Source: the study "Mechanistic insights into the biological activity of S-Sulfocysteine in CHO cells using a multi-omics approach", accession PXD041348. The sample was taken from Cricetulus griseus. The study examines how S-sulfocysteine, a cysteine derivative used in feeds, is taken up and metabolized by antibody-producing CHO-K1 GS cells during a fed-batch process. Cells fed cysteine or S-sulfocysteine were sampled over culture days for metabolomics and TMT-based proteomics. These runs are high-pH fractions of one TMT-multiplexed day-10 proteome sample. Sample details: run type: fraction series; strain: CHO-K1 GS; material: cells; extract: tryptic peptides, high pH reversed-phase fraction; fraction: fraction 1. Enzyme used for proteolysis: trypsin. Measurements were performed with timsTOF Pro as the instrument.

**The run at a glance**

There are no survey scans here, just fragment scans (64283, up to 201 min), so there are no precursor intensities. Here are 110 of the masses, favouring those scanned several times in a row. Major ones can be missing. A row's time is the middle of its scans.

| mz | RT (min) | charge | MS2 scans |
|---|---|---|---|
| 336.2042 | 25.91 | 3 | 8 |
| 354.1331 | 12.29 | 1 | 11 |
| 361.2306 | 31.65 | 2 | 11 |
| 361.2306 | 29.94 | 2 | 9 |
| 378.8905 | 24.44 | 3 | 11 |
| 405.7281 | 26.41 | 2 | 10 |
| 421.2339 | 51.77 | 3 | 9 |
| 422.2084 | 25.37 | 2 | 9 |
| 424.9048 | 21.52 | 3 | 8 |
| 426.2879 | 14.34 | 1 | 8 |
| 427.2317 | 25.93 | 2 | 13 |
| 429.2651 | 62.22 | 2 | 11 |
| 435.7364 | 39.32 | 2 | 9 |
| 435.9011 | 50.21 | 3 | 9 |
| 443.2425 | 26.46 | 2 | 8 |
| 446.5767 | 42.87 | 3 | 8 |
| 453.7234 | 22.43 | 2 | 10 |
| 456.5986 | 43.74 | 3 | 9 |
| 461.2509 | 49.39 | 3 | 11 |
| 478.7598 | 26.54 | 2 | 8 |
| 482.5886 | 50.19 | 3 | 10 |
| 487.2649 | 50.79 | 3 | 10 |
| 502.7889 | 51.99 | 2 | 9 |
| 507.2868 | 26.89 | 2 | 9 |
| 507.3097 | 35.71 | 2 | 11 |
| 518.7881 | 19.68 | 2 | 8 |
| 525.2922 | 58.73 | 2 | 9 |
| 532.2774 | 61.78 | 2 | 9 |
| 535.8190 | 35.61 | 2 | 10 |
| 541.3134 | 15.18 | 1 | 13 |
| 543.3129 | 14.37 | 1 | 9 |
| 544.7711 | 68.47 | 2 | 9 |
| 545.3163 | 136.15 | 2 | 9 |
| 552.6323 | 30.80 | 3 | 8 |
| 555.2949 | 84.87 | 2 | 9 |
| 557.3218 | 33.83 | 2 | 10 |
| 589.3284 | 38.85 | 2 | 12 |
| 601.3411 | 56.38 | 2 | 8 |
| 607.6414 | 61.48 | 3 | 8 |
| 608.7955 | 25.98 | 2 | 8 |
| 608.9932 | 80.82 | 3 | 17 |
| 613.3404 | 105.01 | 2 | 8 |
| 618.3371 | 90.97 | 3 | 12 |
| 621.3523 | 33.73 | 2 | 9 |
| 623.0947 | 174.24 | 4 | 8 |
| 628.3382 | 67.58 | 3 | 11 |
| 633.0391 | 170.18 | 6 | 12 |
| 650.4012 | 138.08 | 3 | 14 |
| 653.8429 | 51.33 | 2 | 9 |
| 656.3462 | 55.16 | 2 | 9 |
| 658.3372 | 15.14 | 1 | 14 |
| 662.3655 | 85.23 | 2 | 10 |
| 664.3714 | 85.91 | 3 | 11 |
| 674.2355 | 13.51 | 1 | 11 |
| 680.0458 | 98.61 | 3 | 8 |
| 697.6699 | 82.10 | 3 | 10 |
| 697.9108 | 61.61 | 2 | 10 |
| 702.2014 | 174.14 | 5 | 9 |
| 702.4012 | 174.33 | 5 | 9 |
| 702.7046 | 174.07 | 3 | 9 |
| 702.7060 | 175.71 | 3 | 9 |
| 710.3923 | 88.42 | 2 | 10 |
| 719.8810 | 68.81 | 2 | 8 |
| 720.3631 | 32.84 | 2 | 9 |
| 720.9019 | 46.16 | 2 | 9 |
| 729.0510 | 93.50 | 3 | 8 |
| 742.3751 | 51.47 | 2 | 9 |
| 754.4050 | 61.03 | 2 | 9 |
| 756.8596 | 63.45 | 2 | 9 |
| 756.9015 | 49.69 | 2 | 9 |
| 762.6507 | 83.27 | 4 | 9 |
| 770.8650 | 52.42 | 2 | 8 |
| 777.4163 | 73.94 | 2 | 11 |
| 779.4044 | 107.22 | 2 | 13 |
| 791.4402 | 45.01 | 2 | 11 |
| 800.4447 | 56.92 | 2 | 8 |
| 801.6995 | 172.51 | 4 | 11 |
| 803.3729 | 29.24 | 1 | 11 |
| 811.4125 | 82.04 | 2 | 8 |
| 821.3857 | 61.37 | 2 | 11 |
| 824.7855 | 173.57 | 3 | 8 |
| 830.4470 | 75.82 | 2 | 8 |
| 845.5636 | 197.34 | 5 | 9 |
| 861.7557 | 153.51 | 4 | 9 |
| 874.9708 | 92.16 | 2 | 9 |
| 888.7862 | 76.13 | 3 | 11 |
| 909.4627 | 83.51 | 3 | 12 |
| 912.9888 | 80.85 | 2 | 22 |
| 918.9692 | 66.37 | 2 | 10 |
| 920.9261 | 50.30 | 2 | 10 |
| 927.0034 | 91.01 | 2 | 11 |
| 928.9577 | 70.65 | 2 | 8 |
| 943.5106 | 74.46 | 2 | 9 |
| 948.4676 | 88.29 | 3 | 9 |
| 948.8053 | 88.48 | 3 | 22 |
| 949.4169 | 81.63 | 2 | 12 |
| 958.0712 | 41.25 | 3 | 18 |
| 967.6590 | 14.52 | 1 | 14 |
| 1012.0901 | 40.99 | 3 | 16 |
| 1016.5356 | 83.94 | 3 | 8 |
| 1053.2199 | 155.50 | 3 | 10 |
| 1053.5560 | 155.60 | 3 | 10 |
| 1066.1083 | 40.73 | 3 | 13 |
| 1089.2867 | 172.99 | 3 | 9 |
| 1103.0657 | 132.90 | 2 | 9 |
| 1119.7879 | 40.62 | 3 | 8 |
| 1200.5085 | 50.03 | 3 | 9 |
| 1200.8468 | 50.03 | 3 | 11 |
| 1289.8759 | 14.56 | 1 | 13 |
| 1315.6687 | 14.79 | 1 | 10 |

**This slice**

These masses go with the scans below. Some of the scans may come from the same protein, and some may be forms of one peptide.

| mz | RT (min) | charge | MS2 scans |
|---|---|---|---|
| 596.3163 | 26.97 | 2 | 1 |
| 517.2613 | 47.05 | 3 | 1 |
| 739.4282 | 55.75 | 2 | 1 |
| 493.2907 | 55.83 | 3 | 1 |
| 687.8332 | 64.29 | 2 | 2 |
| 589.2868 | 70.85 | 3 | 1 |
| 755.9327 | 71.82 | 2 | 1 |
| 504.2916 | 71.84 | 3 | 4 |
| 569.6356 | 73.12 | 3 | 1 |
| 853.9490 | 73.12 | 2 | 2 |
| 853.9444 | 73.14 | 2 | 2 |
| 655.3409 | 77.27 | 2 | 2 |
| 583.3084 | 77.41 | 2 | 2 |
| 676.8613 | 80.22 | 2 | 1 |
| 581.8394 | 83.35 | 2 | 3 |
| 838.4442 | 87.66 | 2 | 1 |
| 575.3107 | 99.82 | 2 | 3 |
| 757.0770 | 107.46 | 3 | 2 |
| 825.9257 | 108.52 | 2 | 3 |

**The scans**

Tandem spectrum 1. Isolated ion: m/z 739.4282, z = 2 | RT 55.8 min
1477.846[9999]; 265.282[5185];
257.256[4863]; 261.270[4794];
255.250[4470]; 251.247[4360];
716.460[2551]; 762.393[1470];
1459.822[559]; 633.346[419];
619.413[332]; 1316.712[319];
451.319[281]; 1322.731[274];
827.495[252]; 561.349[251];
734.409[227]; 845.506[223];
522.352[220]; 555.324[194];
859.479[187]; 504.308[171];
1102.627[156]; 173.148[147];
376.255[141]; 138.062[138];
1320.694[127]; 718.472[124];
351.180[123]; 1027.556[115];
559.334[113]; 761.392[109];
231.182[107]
Peaks accounted for:
  376.255 b1
  451.319 y1
  504.308 b2
  522.352 y2
  619.413 y3
  633.346 b3
  716.460 y4
  762.393 b4
  827.495 y5-H2O
  845.506 y5
  1027.556 b7
  1102.627 y7
  1477.846 precursor
Top hit: (+304.21)-AQEEPPAK(+304.21)
Match confidence: good
Protein: Apoptotic chromatin condensation inducer in the nucleus (Acin1, A0A9J7F2V6)

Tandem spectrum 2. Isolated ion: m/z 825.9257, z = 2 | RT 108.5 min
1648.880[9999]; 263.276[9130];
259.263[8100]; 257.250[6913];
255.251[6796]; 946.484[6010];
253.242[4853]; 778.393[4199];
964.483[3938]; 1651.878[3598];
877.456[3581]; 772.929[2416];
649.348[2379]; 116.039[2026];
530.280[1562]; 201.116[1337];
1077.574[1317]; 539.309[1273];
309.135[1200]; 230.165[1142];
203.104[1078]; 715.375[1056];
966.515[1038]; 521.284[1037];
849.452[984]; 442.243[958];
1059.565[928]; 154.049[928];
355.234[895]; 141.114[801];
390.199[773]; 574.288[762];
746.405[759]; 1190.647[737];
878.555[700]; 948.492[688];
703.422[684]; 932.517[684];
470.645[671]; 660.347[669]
Peaks accounted for:
  355.234 internal-LLQ
  521.284 b2
  574.288 y5
  649.348 b3
  778.393 b4
  877.456 b5
  946.484 b6-H2O
  964.483 b6
  1059.565 b7-H2O
  1077.574 b7
  1190.647 b8
Top hit: (+304.21)-DTQEVSLLQEAN
Match confidence: firm
Protein: Apoptotic chromatin condensation inducer in the nucleus (Acin1, A0A9J7F2V6)

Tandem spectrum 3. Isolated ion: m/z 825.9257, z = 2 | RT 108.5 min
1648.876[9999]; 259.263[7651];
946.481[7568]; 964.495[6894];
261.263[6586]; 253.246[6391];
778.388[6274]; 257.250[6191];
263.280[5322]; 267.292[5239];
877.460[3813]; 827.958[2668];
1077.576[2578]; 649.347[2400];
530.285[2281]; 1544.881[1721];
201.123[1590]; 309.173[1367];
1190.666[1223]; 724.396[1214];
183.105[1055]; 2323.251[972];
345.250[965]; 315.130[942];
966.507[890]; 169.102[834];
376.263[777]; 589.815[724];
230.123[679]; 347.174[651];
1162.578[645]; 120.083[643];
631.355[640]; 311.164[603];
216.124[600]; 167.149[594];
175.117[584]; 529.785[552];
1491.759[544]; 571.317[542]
Same precursor as scan 2 and at about the same time. Shared peaks include scan 2's b3, b4, b5, b6, b7 and b8.
Peaks accounted for:
  315.130 y3-H2O
  649.347 b3
  778.388 b4
  877.460 b5
  946.481 b6-H2O
  964.495 b6
  1077.576 b7
  1190.666 b8
Top hit: (+304.21)-DTQEVSLLQEAN
Match confidence: firm
Protein: Apoptotic chromatin condensation inducer in the nucleus (Acin1, A0A9J7F2V6)

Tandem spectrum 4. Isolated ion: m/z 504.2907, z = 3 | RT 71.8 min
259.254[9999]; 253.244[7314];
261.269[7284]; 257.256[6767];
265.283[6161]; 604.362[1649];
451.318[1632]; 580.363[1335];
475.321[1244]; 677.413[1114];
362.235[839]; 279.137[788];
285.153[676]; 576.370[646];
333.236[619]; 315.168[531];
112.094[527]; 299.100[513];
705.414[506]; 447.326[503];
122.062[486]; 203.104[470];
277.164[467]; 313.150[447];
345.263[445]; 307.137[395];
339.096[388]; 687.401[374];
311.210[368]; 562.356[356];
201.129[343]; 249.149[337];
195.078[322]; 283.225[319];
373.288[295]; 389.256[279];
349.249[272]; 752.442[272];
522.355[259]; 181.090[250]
Peaks accounted for:
  362.235 b1
  447.326 a2
  451.318 y1
  475.321 b2
  562.356 y2-H2O
  576.370 a3
  580.363 y2
  604.362 b3
  677.413 y3
  687.401 b4-H2O
  705.414 b4
Top hit: (+304.21)-GLETEPEK(+304.21)
Match confidence: firm
Protein: Apoptotic chromatin condensation inducer in the nucleus (Acin1, A0A9J7F2V6)

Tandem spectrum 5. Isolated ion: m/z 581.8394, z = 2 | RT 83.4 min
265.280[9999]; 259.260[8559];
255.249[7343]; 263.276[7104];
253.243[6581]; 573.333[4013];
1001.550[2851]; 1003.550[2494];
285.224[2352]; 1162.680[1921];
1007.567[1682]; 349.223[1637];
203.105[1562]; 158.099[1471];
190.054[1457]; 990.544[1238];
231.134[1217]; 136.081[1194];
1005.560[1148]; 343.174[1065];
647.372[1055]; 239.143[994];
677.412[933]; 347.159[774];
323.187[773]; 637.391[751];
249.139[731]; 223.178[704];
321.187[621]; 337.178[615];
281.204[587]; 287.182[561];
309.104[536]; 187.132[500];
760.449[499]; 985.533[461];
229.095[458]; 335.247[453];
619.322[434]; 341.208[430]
Peaks accounted for:
  573.333 y5
  647.372 b4
  760.449 b5
  1162.680 precursor
Top hit: (+304.21)-GLDGIVER
Match confidence: tentative
Protein: Pyridoxal-dependent decarboxylase domain-containing protein 1 (H671_1g2072, A0A061IPF9), if the peptide is right

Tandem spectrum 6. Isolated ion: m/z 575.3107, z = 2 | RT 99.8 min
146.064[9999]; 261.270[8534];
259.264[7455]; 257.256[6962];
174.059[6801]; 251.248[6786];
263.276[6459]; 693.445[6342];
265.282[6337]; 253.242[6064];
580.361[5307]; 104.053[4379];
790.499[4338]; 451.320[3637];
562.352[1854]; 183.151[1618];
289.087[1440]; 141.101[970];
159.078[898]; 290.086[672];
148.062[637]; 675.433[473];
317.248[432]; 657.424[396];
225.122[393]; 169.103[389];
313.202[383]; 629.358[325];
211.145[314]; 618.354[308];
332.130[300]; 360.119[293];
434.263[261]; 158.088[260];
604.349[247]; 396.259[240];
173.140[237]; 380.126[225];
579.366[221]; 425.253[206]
Peaks accounted for:
  104.053 immonium M
  146.064 a1
  174.059 b1
  183.151 internal-PL-CO
  211.145 internal-PL
  289.087 b2
  332.130 a3
  360.119 b3
  451.320 y1
  562.352 y2-H2O
  580.361 y2
  675.433 y3-H2O
  693.445 y3
  790.499 y4
Top hit: (+42.01)-MDAPLEK(+304.21)
Match confidence: firm
Protein: Pyridoxal-dependent decarboxylase domain-containing protein 1 (H671_1g2072, A0A061IPF9)

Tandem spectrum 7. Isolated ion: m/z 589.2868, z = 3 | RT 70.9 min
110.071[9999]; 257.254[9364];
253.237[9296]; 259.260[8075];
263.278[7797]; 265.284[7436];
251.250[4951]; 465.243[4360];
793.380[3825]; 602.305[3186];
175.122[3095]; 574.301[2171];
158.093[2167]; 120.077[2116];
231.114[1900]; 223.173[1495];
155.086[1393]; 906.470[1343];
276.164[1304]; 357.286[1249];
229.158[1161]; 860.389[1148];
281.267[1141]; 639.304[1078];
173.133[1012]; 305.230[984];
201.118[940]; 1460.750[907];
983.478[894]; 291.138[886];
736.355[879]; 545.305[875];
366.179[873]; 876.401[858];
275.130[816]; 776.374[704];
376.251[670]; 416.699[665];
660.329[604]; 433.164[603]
Peaks accounted for:
  110.071 immonium H
  158.093 y1-NH3
  175.122 y1
  276.164 y2
  366.179 b3++
  465.243 b1
  574.301 a2
  602.305 b2
  639.304 y5
  736.355 y6
  793.380 y7
  860.389 b4
  906.470 y8
Top hit: (+304.21)-C(+57.02)HEEIGPFTDTR
Match confidence: firm
Protein: DnaJ homolog subfamily C member 13 isoform X2 (Dnajc13, A0A9J7K856)

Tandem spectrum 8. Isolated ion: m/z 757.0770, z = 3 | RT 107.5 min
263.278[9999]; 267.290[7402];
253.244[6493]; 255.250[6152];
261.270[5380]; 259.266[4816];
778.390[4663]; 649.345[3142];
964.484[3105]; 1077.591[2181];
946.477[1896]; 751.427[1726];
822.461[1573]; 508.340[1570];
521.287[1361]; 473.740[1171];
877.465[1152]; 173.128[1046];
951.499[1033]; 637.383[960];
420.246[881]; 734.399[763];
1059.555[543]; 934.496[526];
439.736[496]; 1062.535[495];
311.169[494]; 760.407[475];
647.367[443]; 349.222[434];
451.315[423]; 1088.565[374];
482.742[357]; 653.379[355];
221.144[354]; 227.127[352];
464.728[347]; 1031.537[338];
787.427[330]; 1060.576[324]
Relative to scan 2, this peptide measures about 618.37 Da heavier. Shared peaks include scan 2's b2, b3, b4, b5, b6 and b7.
Peaks accounted for:
  420.246 b1
  451.315 y1
  508.340 y2
  521.287 b2
  637.383 y3
  649.345 b3
  653.379 y9++
  734.399 y4-NH3
  751.427 y4
  778.390 b4
  822.461 y5
  877.465 b5
  934.496 y6-NH3
  946.477 b6-H2O
  951.499 y6
  964.484 b6
  1059.555 b7-H2O
  1062.535 y7-NH3
  1077.591 b7
Top hit: (+304.21)-DTQEVSLLQEANEGK(+304.21)
Match confidence: firm
Protein: Apoptotic chromatin condensation inducer in the nucleus (Acin1, A0A9J7F2V6)

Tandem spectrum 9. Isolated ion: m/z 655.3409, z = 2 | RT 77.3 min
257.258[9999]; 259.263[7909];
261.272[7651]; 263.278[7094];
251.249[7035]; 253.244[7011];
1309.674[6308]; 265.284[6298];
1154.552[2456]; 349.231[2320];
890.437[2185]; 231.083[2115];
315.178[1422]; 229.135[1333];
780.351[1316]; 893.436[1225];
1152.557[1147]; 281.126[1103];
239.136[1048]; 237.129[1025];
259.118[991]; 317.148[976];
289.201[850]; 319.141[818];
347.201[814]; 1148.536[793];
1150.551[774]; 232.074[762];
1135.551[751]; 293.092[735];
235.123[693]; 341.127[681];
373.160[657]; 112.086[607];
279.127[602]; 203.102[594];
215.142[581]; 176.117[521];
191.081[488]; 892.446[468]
Peaks accounted for:
  112.086 immonium R-NH3
  780.351 b4
  890.437 y7
  893.436 b5
  1135.551 b7
  1309.674 precursor
Top hit: (+304.21)-DAC(+57.02)ELIER
Match confidence: good
Protein: Translation machinery-associated protein 16 (Tma16, A0A061IN09)

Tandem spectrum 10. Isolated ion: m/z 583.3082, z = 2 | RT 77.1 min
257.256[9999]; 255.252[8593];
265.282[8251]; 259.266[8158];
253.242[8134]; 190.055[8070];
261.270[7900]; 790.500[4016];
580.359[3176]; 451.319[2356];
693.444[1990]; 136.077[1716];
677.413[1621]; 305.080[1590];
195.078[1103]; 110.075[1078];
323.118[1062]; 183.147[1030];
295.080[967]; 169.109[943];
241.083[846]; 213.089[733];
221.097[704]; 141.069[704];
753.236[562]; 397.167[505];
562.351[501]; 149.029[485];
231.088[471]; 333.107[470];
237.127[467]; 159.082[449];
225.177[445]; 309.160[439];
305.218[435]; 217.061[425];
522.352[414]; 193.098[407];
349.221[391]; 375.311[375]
Relative to scan 6, this peptide measures about 16.00 Da heavier. Shared peaks include that scan's y1, y2, y3 and y4. Moved by the same mass: that scan's b1 to 190.055, b2 to 305.080.
Peaks accounted for:
  190.055 b1
  241.083 b2-CH4SO
  305.080 b2
  451.319 y1
  562.351 y2-H2O
  580.359 y2
  693.444 y3
  790.500 y4
Top hit: (+42.01)-M(+15.99)DAPLEK(+304.21)
Match confidence: firm
Protein: Pyridoxal-dependent decarboxylase domain-containing protein 1 (H671_1g2072, A0A061IPF9)

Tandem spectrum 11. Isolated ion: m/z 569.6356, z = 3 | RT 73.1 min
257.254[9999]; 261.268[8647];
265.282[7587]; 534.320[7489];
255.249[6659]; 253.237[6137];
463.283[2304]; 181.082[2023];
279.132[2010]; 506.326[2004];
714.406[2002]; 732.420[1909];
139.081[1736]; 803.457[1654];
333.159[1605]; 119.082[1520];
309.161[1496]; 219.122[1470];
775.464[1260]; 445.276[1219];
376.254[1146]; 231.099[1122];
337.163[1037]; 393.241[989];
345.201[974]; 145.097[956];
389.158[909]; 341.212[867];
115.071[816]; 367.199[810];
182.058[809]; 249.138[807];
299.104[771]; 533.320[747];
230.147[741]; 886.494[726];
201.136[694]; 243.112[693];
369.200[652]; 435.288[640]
Peaks accounted for:
  376.254 b1
  435.288 a2
  445.276 b2-H2O
  463.283 b2
  506.326 a3
  534.320 b3
  714.406 b5-H2O
  732.420 b5
  775.464 a6
  803.457 b6
  886.494 b7-H2O
Top hit: (+304.21)-ASAPTATQTEALQN
Match confidence: fair
Protein: Pyridoxal-dependent decarboxylase domain-containing protein 1 (H671_1g2072, A0A061IPF9), if the peptide is right

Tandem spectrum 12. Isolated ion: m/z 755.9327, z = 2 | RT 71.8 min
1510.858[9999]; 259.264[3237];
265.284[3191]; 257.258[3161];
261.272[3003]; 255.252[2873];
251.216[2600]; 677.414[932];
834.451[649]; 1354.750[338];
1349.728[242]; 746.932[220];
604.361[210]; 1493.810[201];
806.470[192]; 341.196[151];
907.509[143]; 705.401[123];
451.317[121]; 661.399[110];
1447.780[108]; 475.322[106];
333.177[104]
Same neutral mass as scan 4, at another charge and at about the same time. Recurring here: that scan's b2, b3, b4, y1 and y3.
Peaks accounted for:
  451.317 y1
  475.322 b2
  604.361 b3
  677.414 y3
  705.401 b4
  746.932 precursor-H2O++
  806.470 y4
  834.451 b5
  907.509 y5
  1510.858 precursor
Top hit: (+304.21)-GLETEPEK(+304.21)
Match confidence: good
Protein: Apoptotic chromatin condensation inducer in the nucleus (Acin1, A0A9J7F2V6)

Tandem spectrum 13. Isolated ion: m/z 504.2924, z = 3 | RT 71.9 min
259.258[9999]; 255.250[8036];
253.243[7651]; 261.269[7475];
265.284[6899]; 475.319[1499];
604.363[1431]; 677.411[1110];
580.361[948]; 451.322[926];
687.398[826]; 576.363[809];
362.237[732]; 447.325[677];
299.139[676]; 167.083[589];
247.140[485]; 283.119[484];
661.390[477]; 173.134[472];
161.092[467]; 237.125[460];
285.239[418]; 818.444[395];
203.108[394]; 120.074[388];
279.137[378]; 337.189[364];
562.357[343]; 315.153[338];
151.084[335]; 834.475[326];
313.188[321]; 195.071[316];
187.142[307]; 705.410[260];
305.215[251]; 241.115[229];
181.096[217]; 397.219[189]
The same neutral mass as scan 12, in a different charge state and at about the same time. Shared peaks include that scan's b2, b3, b4, y1 and y3.
Peaks accounted for:
  305.215 tag ion
  362.237 b1
  447.325 a2
  451.322 y1
  475.319 b2
  562.357 y2-H2O
  576.363 a3
  580.361 y2
  604.363 b3
  677.411 y3
  687.398 b4-H2O
  705.410 b4
Top hit: (+304.21)-GLETEPEK(+304.21)
Match confidence: firm
Protein: Apoptotic chromatin condensation inducer in the nucleus (Acin1, A0A9J7F2V6)

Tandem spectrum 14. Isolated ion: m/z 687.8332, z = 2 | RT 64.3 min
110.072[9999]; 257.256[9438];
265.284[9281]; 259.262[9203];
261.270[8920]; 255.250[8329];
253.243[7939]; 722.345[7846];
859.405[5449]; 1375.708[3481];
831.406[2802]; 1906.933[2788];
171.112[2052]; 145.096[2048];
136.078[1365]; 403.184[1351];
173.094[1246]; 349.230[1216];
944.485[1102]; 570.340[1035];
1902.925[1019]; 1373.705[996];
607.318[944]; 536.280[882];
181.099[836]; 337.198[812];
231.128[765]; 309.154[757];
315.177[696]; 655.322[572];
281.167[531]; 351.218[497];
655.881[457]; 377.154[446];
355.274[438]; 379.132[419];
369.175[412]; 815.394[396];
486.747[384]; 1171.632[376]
Peaks accounted for:
  110.072 immonium H
  403.184 y4
  486.747 b6++
  536.280 b2
  607.318 b3
  722.345 b4
  831.406 a5
  859.405 b5
Top hit: (+304.21)-C(+57.02)AADHLPTAD
Match confidence: firm
Protein: Formylglycine-generating enzyme (Sumf1, A0A8C2LT72)

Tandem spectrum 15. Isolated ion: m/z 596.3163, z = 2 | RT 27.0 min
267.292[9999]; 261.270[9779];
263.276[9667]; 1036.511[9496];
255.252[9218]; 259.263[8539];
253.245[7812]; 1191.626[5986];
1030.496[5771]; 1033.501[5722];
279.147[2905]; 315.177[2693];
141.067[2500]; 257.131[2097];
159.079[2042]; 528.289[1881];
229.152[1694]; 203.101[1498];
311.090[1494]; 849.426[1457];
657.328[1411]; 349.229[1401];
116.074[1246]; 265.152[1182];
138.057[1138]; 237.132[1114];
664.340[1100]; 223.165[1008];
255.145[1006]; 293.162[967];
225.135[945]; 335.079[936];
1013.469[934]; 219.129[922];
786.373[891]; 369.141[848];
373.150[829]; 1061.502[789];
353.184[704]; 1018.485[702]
Peaks accounted for:
  255.145 y2-NH3
  528.289 y5
  657.328 y6
  664.340 b3
  786.373 y7
  849.426 b5
  1191.626 precursor
Top hit: (+304.21)-TEEQGAPR
Match confidence: good
Protein: Apoptotic chromatin condensation inducer in the nucleus (Acin1, A0A9J7F2V6)

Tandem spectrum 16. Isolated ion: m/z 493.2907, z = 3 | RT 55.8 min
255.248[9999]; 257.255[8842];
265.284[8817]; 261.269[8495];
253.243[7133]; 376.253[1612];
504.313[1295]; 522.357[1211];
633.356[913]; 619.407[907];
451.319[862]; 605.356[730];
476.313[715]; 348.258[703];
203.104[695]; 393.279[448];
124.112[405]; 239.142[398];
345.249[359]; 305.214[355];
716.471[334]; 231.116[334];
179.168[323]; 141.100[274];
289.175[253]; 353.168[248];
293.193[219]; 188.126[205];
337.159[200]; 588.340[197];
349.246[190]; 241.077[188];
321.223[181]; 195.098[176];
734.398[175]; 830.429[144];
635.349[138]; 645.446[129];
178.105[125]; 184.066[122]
Same neutral mass as scan 1, in a different charge state and at about the same time. Shared peaks include that scan's b1, b2, b3, y1, y2, y3 and y4.
Peaks accounted for:
  305.214 tag ion
  348.258 a1
  376.253 b1
  451.319 y1
  476.313 a2
  504.313 b2
  522.357 y2
  605.356 a3
  619.407 y3
  633.356 b3
  716.471 y4
Top hit: (+304.21)-AQEEPPAK(+304.21)
Match confidence: firm
Protein: Apoptotic chromatin condensation inducer in the nucleus (Acin1, A0A9J7F2V6)

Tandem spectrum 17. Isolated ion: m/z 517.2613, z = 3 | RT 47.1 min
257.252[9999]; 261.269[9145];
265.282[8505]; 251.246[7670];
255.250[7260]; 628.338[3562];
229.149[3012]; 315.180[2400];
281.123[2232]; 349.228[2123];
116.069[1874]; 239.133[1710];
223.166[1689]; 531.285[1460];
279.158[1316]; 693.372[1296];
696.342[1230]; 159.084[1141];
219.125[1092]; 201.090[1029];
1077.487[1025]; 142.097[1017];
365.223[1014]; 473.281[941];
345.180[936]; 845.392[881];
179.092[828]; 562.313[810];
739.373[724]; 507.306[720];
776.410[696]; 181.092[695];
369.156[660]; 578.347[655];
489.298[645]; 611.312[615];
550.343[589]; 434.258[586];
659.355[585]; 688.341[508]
Peaks accounted for:
  434.258 b1
  473.281 y4
  688.341 b9++
  845.392 y7
  1077.487 b6
Top hit: (+304.21)-ERDPC(+57.02)DALNR
Match confidence: good
Protein: Pyridoxal-dependent decarboxylase domain-containing protein 1 (H671_1g2072, A0A061IPF9)

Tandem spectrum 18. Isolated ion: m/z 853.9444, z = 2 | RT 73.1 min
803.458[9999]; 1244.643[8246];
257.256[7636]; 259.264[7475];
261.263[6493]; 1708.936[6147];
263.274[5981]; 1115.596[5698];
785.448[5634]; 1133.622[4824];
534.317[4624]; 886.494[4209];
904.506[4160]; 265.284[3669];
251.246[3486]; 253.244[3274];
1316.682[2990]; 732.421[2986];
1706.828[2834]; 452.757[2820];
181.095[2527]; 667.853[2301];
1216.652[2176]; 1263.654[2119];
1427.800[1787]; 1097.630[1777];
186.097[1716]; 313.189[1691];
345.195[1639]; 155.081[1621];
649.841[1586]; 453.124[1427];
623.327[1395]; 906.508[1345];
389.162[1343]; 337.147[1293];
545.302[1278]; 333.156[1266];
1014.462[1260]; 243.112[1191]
Peaks accounted for:
  313.189 internal-ALQ
  534.317 b3
  732.421 b5
  785.448 b6-H2O
  803.458 b6
  886.494 b7-H2O
  904.506 b7
  1115.596 b9-H2O
  1133.622 b9
  1244.643 b10-H2O
Top hit: (+304.21)-ASAPTATQTEALQN
Match confidence: fair
Protein: Pyridoxal-dependent decarboxylase domain-containing protein 1 (H671_1g2072, A0A061IPF9), if the peptide is right

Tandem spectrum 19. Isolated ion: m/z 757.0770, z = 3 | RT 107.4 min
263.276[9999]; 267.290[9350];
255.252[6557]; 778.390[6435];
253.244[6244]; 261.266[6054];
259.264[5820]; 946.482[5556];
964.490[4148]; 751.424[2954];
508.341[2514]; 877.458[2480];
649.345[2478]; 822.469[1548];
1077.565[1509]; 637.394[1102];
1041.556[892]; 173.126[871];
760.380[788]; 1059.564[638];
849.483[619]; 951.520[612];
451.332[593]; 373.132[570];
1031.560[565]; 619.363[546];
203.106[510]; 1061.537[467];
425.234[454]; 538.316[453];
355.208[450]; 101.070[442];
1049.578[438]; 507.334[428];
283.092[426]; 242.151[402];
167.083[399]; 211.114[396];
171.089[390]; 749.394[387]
Same precursor as scan 8 and at about the same time. Shared peaks include that scan's b4, b5, b6, y2, y3, y4, y5 and y6.
Peaks accounted for:
  101.070 immonium Q
  508.341 y2
  619.363 y3-H2O
  637.394 y3
  649.345 b3
  751.424 y4
  760.380 b4-H2O
  778.390 b4
  822.469 y5
  877.458 b5
  946.482 b6-H2O
  951.520 y6
  964.490 b6
  1049.578 a7
  1059.564 b7-H2O
  1061.537 y7-H2O
  1077.565 b7
Top hit: (+304.21)-DTQEVSLLQEANEGK(+304.21)
Match confidence: firm
Protein: Apoptotic chromatin condensation inducer in the nucleus (Acin1, A0A9J7F2V6)

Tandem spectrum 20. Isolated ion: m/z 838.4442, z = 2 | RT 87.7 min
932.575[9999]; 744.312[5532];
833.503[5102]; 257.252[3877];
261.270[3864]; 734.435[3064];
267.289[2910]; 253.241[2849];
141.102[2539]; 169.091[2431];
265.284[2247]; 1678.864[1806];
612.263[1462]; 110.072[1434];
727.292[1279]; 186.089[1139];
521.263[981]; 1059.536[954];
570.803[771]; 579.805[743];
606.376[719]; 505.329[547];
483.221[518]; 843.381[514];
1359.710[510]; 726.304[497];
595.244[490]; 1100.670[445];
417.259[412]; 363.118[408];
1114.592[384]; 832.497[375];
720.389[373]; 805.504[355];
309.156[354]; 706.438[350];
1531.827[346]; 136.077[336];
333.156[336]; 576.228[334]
Peaks accounted for:
  483.221 internal-PAEGQ
  505.329 b2
  576.228 y5
  606.376 b3
  612.263 internal-PAEGQE
  706.438 a4
  726.304 y7-H2O
  727.292 y7-NH3
  734.435 b4
  744.312 y7
  805.504 a5
  833.503 b5
  843.381 y8
  932.575 b6
  1100.670 b8
Top hit: (+304.21)-TVTQVVPAEGQEN
Match confidence: firm
Protein: Apoptotic chromatin condensation inducer in the nucleus (Acin1, A0A9J7F2V6)

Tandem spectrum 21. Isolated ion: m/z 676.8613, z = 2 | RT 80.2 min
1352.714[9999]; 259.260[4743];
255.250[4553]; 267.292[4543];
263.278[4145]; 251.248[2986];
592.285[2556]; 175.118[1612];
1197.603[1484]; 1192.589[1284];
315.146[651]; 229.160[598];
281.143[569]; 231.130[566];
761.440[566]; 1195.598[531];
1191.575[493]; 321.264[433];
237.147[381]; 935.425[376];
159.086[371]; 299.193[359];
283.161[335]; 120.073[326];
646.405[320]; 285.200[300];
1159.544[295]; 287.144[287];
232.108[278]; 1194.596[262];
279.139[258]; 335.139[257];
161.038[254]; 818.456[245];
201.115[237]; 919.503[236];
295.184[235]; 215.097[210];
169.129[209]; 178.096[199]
Peaks accounted for:
  175.118 y1
  592.285 y5
  646.405 b3
  761.440 b4
  818.456 b5
  919.503 b6
  935.425 y8
  1352.714 precursor
Top hit: (+304.21)-LEVDGTC(+57.02)VR
Match confidence: good
Protein: Pyridoxal-dependent decarboxylase domain-containing protein 1 (H671_1g2072, A0A061IPF9)

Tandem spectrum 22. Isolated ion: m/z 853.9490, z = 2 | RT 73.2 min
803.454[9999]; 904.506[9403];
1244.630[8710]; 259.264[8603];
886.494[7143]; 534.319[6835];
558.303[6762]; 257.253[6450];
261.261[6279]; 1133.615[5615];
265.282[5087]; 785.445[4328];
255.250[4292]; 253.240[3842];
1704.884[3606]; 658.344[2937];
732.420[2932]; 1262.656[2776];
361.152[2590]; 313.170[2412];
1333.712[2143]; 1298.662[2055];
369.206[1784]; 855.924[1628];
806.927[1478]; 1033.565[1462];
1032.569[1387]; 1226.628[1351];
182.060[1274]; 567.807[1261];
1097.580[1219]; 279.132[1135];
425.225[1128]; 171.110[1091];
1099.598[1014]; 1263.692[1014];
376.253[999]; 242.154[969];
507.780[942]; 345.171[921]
Peaks accounted for:
  376.253 b1
  534.319 b3
  732.420 b5
  785.445 b6-H2O
  803.454 b6
  886.494 b7-H2O
  904.506 b7
  1032.569 b8
  1033.565 b8 13C
  1133.615 b9
  1244.630 y12
  1262.656 b10
  1333.712 b11
Top hit: (+304.21)-ASAPTATQTEALQN
Match confidence: firm
Protein: Pyridoxal-dependent decarboxylase domain-containing protein 1 (H671_1g2072, A0A061IPF9)

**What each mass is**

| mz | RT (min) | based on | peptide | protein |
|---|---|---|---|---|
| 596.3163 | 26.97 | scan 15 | (+304.21)-TEEQGAPR | Acin1 |
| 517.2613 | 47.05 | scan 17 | (+304.21)-ERDPC(+57.02)DALNR | Pyridoxal-dependent decarboxylase domain-containing protein 1 (A0A061IPF9) |
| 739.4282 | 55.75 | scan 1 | (+304.21)-AQEEPPAK(+304.21) | Acin1 |
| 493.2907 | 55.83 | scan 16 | (+304.21)-AQEEPPAK(+304.21) | Acin1 |
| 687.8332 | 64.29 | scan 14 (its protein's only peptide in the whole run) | (+304.21)-C(+57.02)AADHLPTAD | Sumf1 (rests on one peptide) |
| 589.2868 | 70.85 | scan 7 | (+304.21)-C(+57.02)HEEIGPFTDTR | Dnajc13 |
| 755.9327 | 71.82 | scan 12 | (+304.21)-GLETEPEK(+304.21) | Acin1 |
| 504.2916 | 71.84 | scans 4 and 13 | (+304.21)-GLETEPEK(+304.21) | Acin1 |
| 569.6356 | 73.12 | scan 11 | (+304.21)-ASAPTATQTEALQN (uncertain) | Pyridoxal-dependent decarboxylase domain-containing protein 1 (A0A061IPF9), if the peptide is right |
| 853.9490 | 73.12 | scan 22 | (+304.21)-ASAPTATQTEALQN | Pyridoxal-dependent decarboxylase domain-containing protein 1 (A0A061IPF9) |
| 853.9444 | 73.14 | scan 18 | (+304.21)-ASAPTATQTEALQN (uncertain) | Pyridoxal-dependent decarboxylase domain-containing protein 1 (A0A061IPF9), if the peptide is right |
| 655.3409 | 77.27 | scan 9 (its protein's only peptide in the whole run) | (+304.21)-DAC(+57.02)ELIER | Tma16 (rests on one peptide) |
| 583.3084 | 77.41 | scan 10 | (+42.01)-M(+15.99)DAPLEK(+304.21) | Pyridoxal-dependent decarboxylase domain-containing protein 1 (A0A061IPF9) |
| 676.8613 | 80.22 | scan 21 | (+304.21)-LEVDGTC(+57.02)VR | Pyridoxal-dependent decarboxylase domain-containing protein 1 (A0A061IPF9) |
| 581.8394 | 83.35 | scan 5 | (+304.21)-GLDGIVER (uncertain) | Pyridoxal-dependent decarboxylase domain-containing protein 1 (A0A061IPF9), if the peptide is right |
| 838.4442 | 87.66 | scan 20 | (+304.21)-TVTQVVPAEGQEN | Acin1 |
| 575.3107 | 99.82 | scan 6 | (+42.01)-MDAPLEK(+304.21) | Pyridoxal-dependent decarboxylase domain-containing protein 1 (A0A061IPF9) |
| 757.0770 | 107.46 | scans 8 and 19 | (+304.21)-DTQEVSLLQEANEGK(+304.21) | Acin1 |
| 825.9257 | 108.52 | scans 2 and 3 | (+304.21)-DTQEVSLLQEAN | Acin1 |

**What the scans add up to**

- Scans 1, 2, 3, 4, 8, 12, 13, 15, 16, 19 and 20: 6 peptides of Apoptotic chromatin condensation inducer in the nucleus (Acin1, A0A9J7F2V6). These scans cover residues 363-377, 519-526, 922-934, 1109-1116 and 1203-1210 of its 1340 residues.
- Scans 6, 10, 17, 21 and 22: 4 peptides of Pyridoxal-dependent decarboxylase domain-containing protein 1 (H671_1g2072, A0A061IPF9). These scans cover residues 1-7, 421-430, 450-458 and 755-768 of its 805 residues. Scans 5, 11 and 18 may belong here too.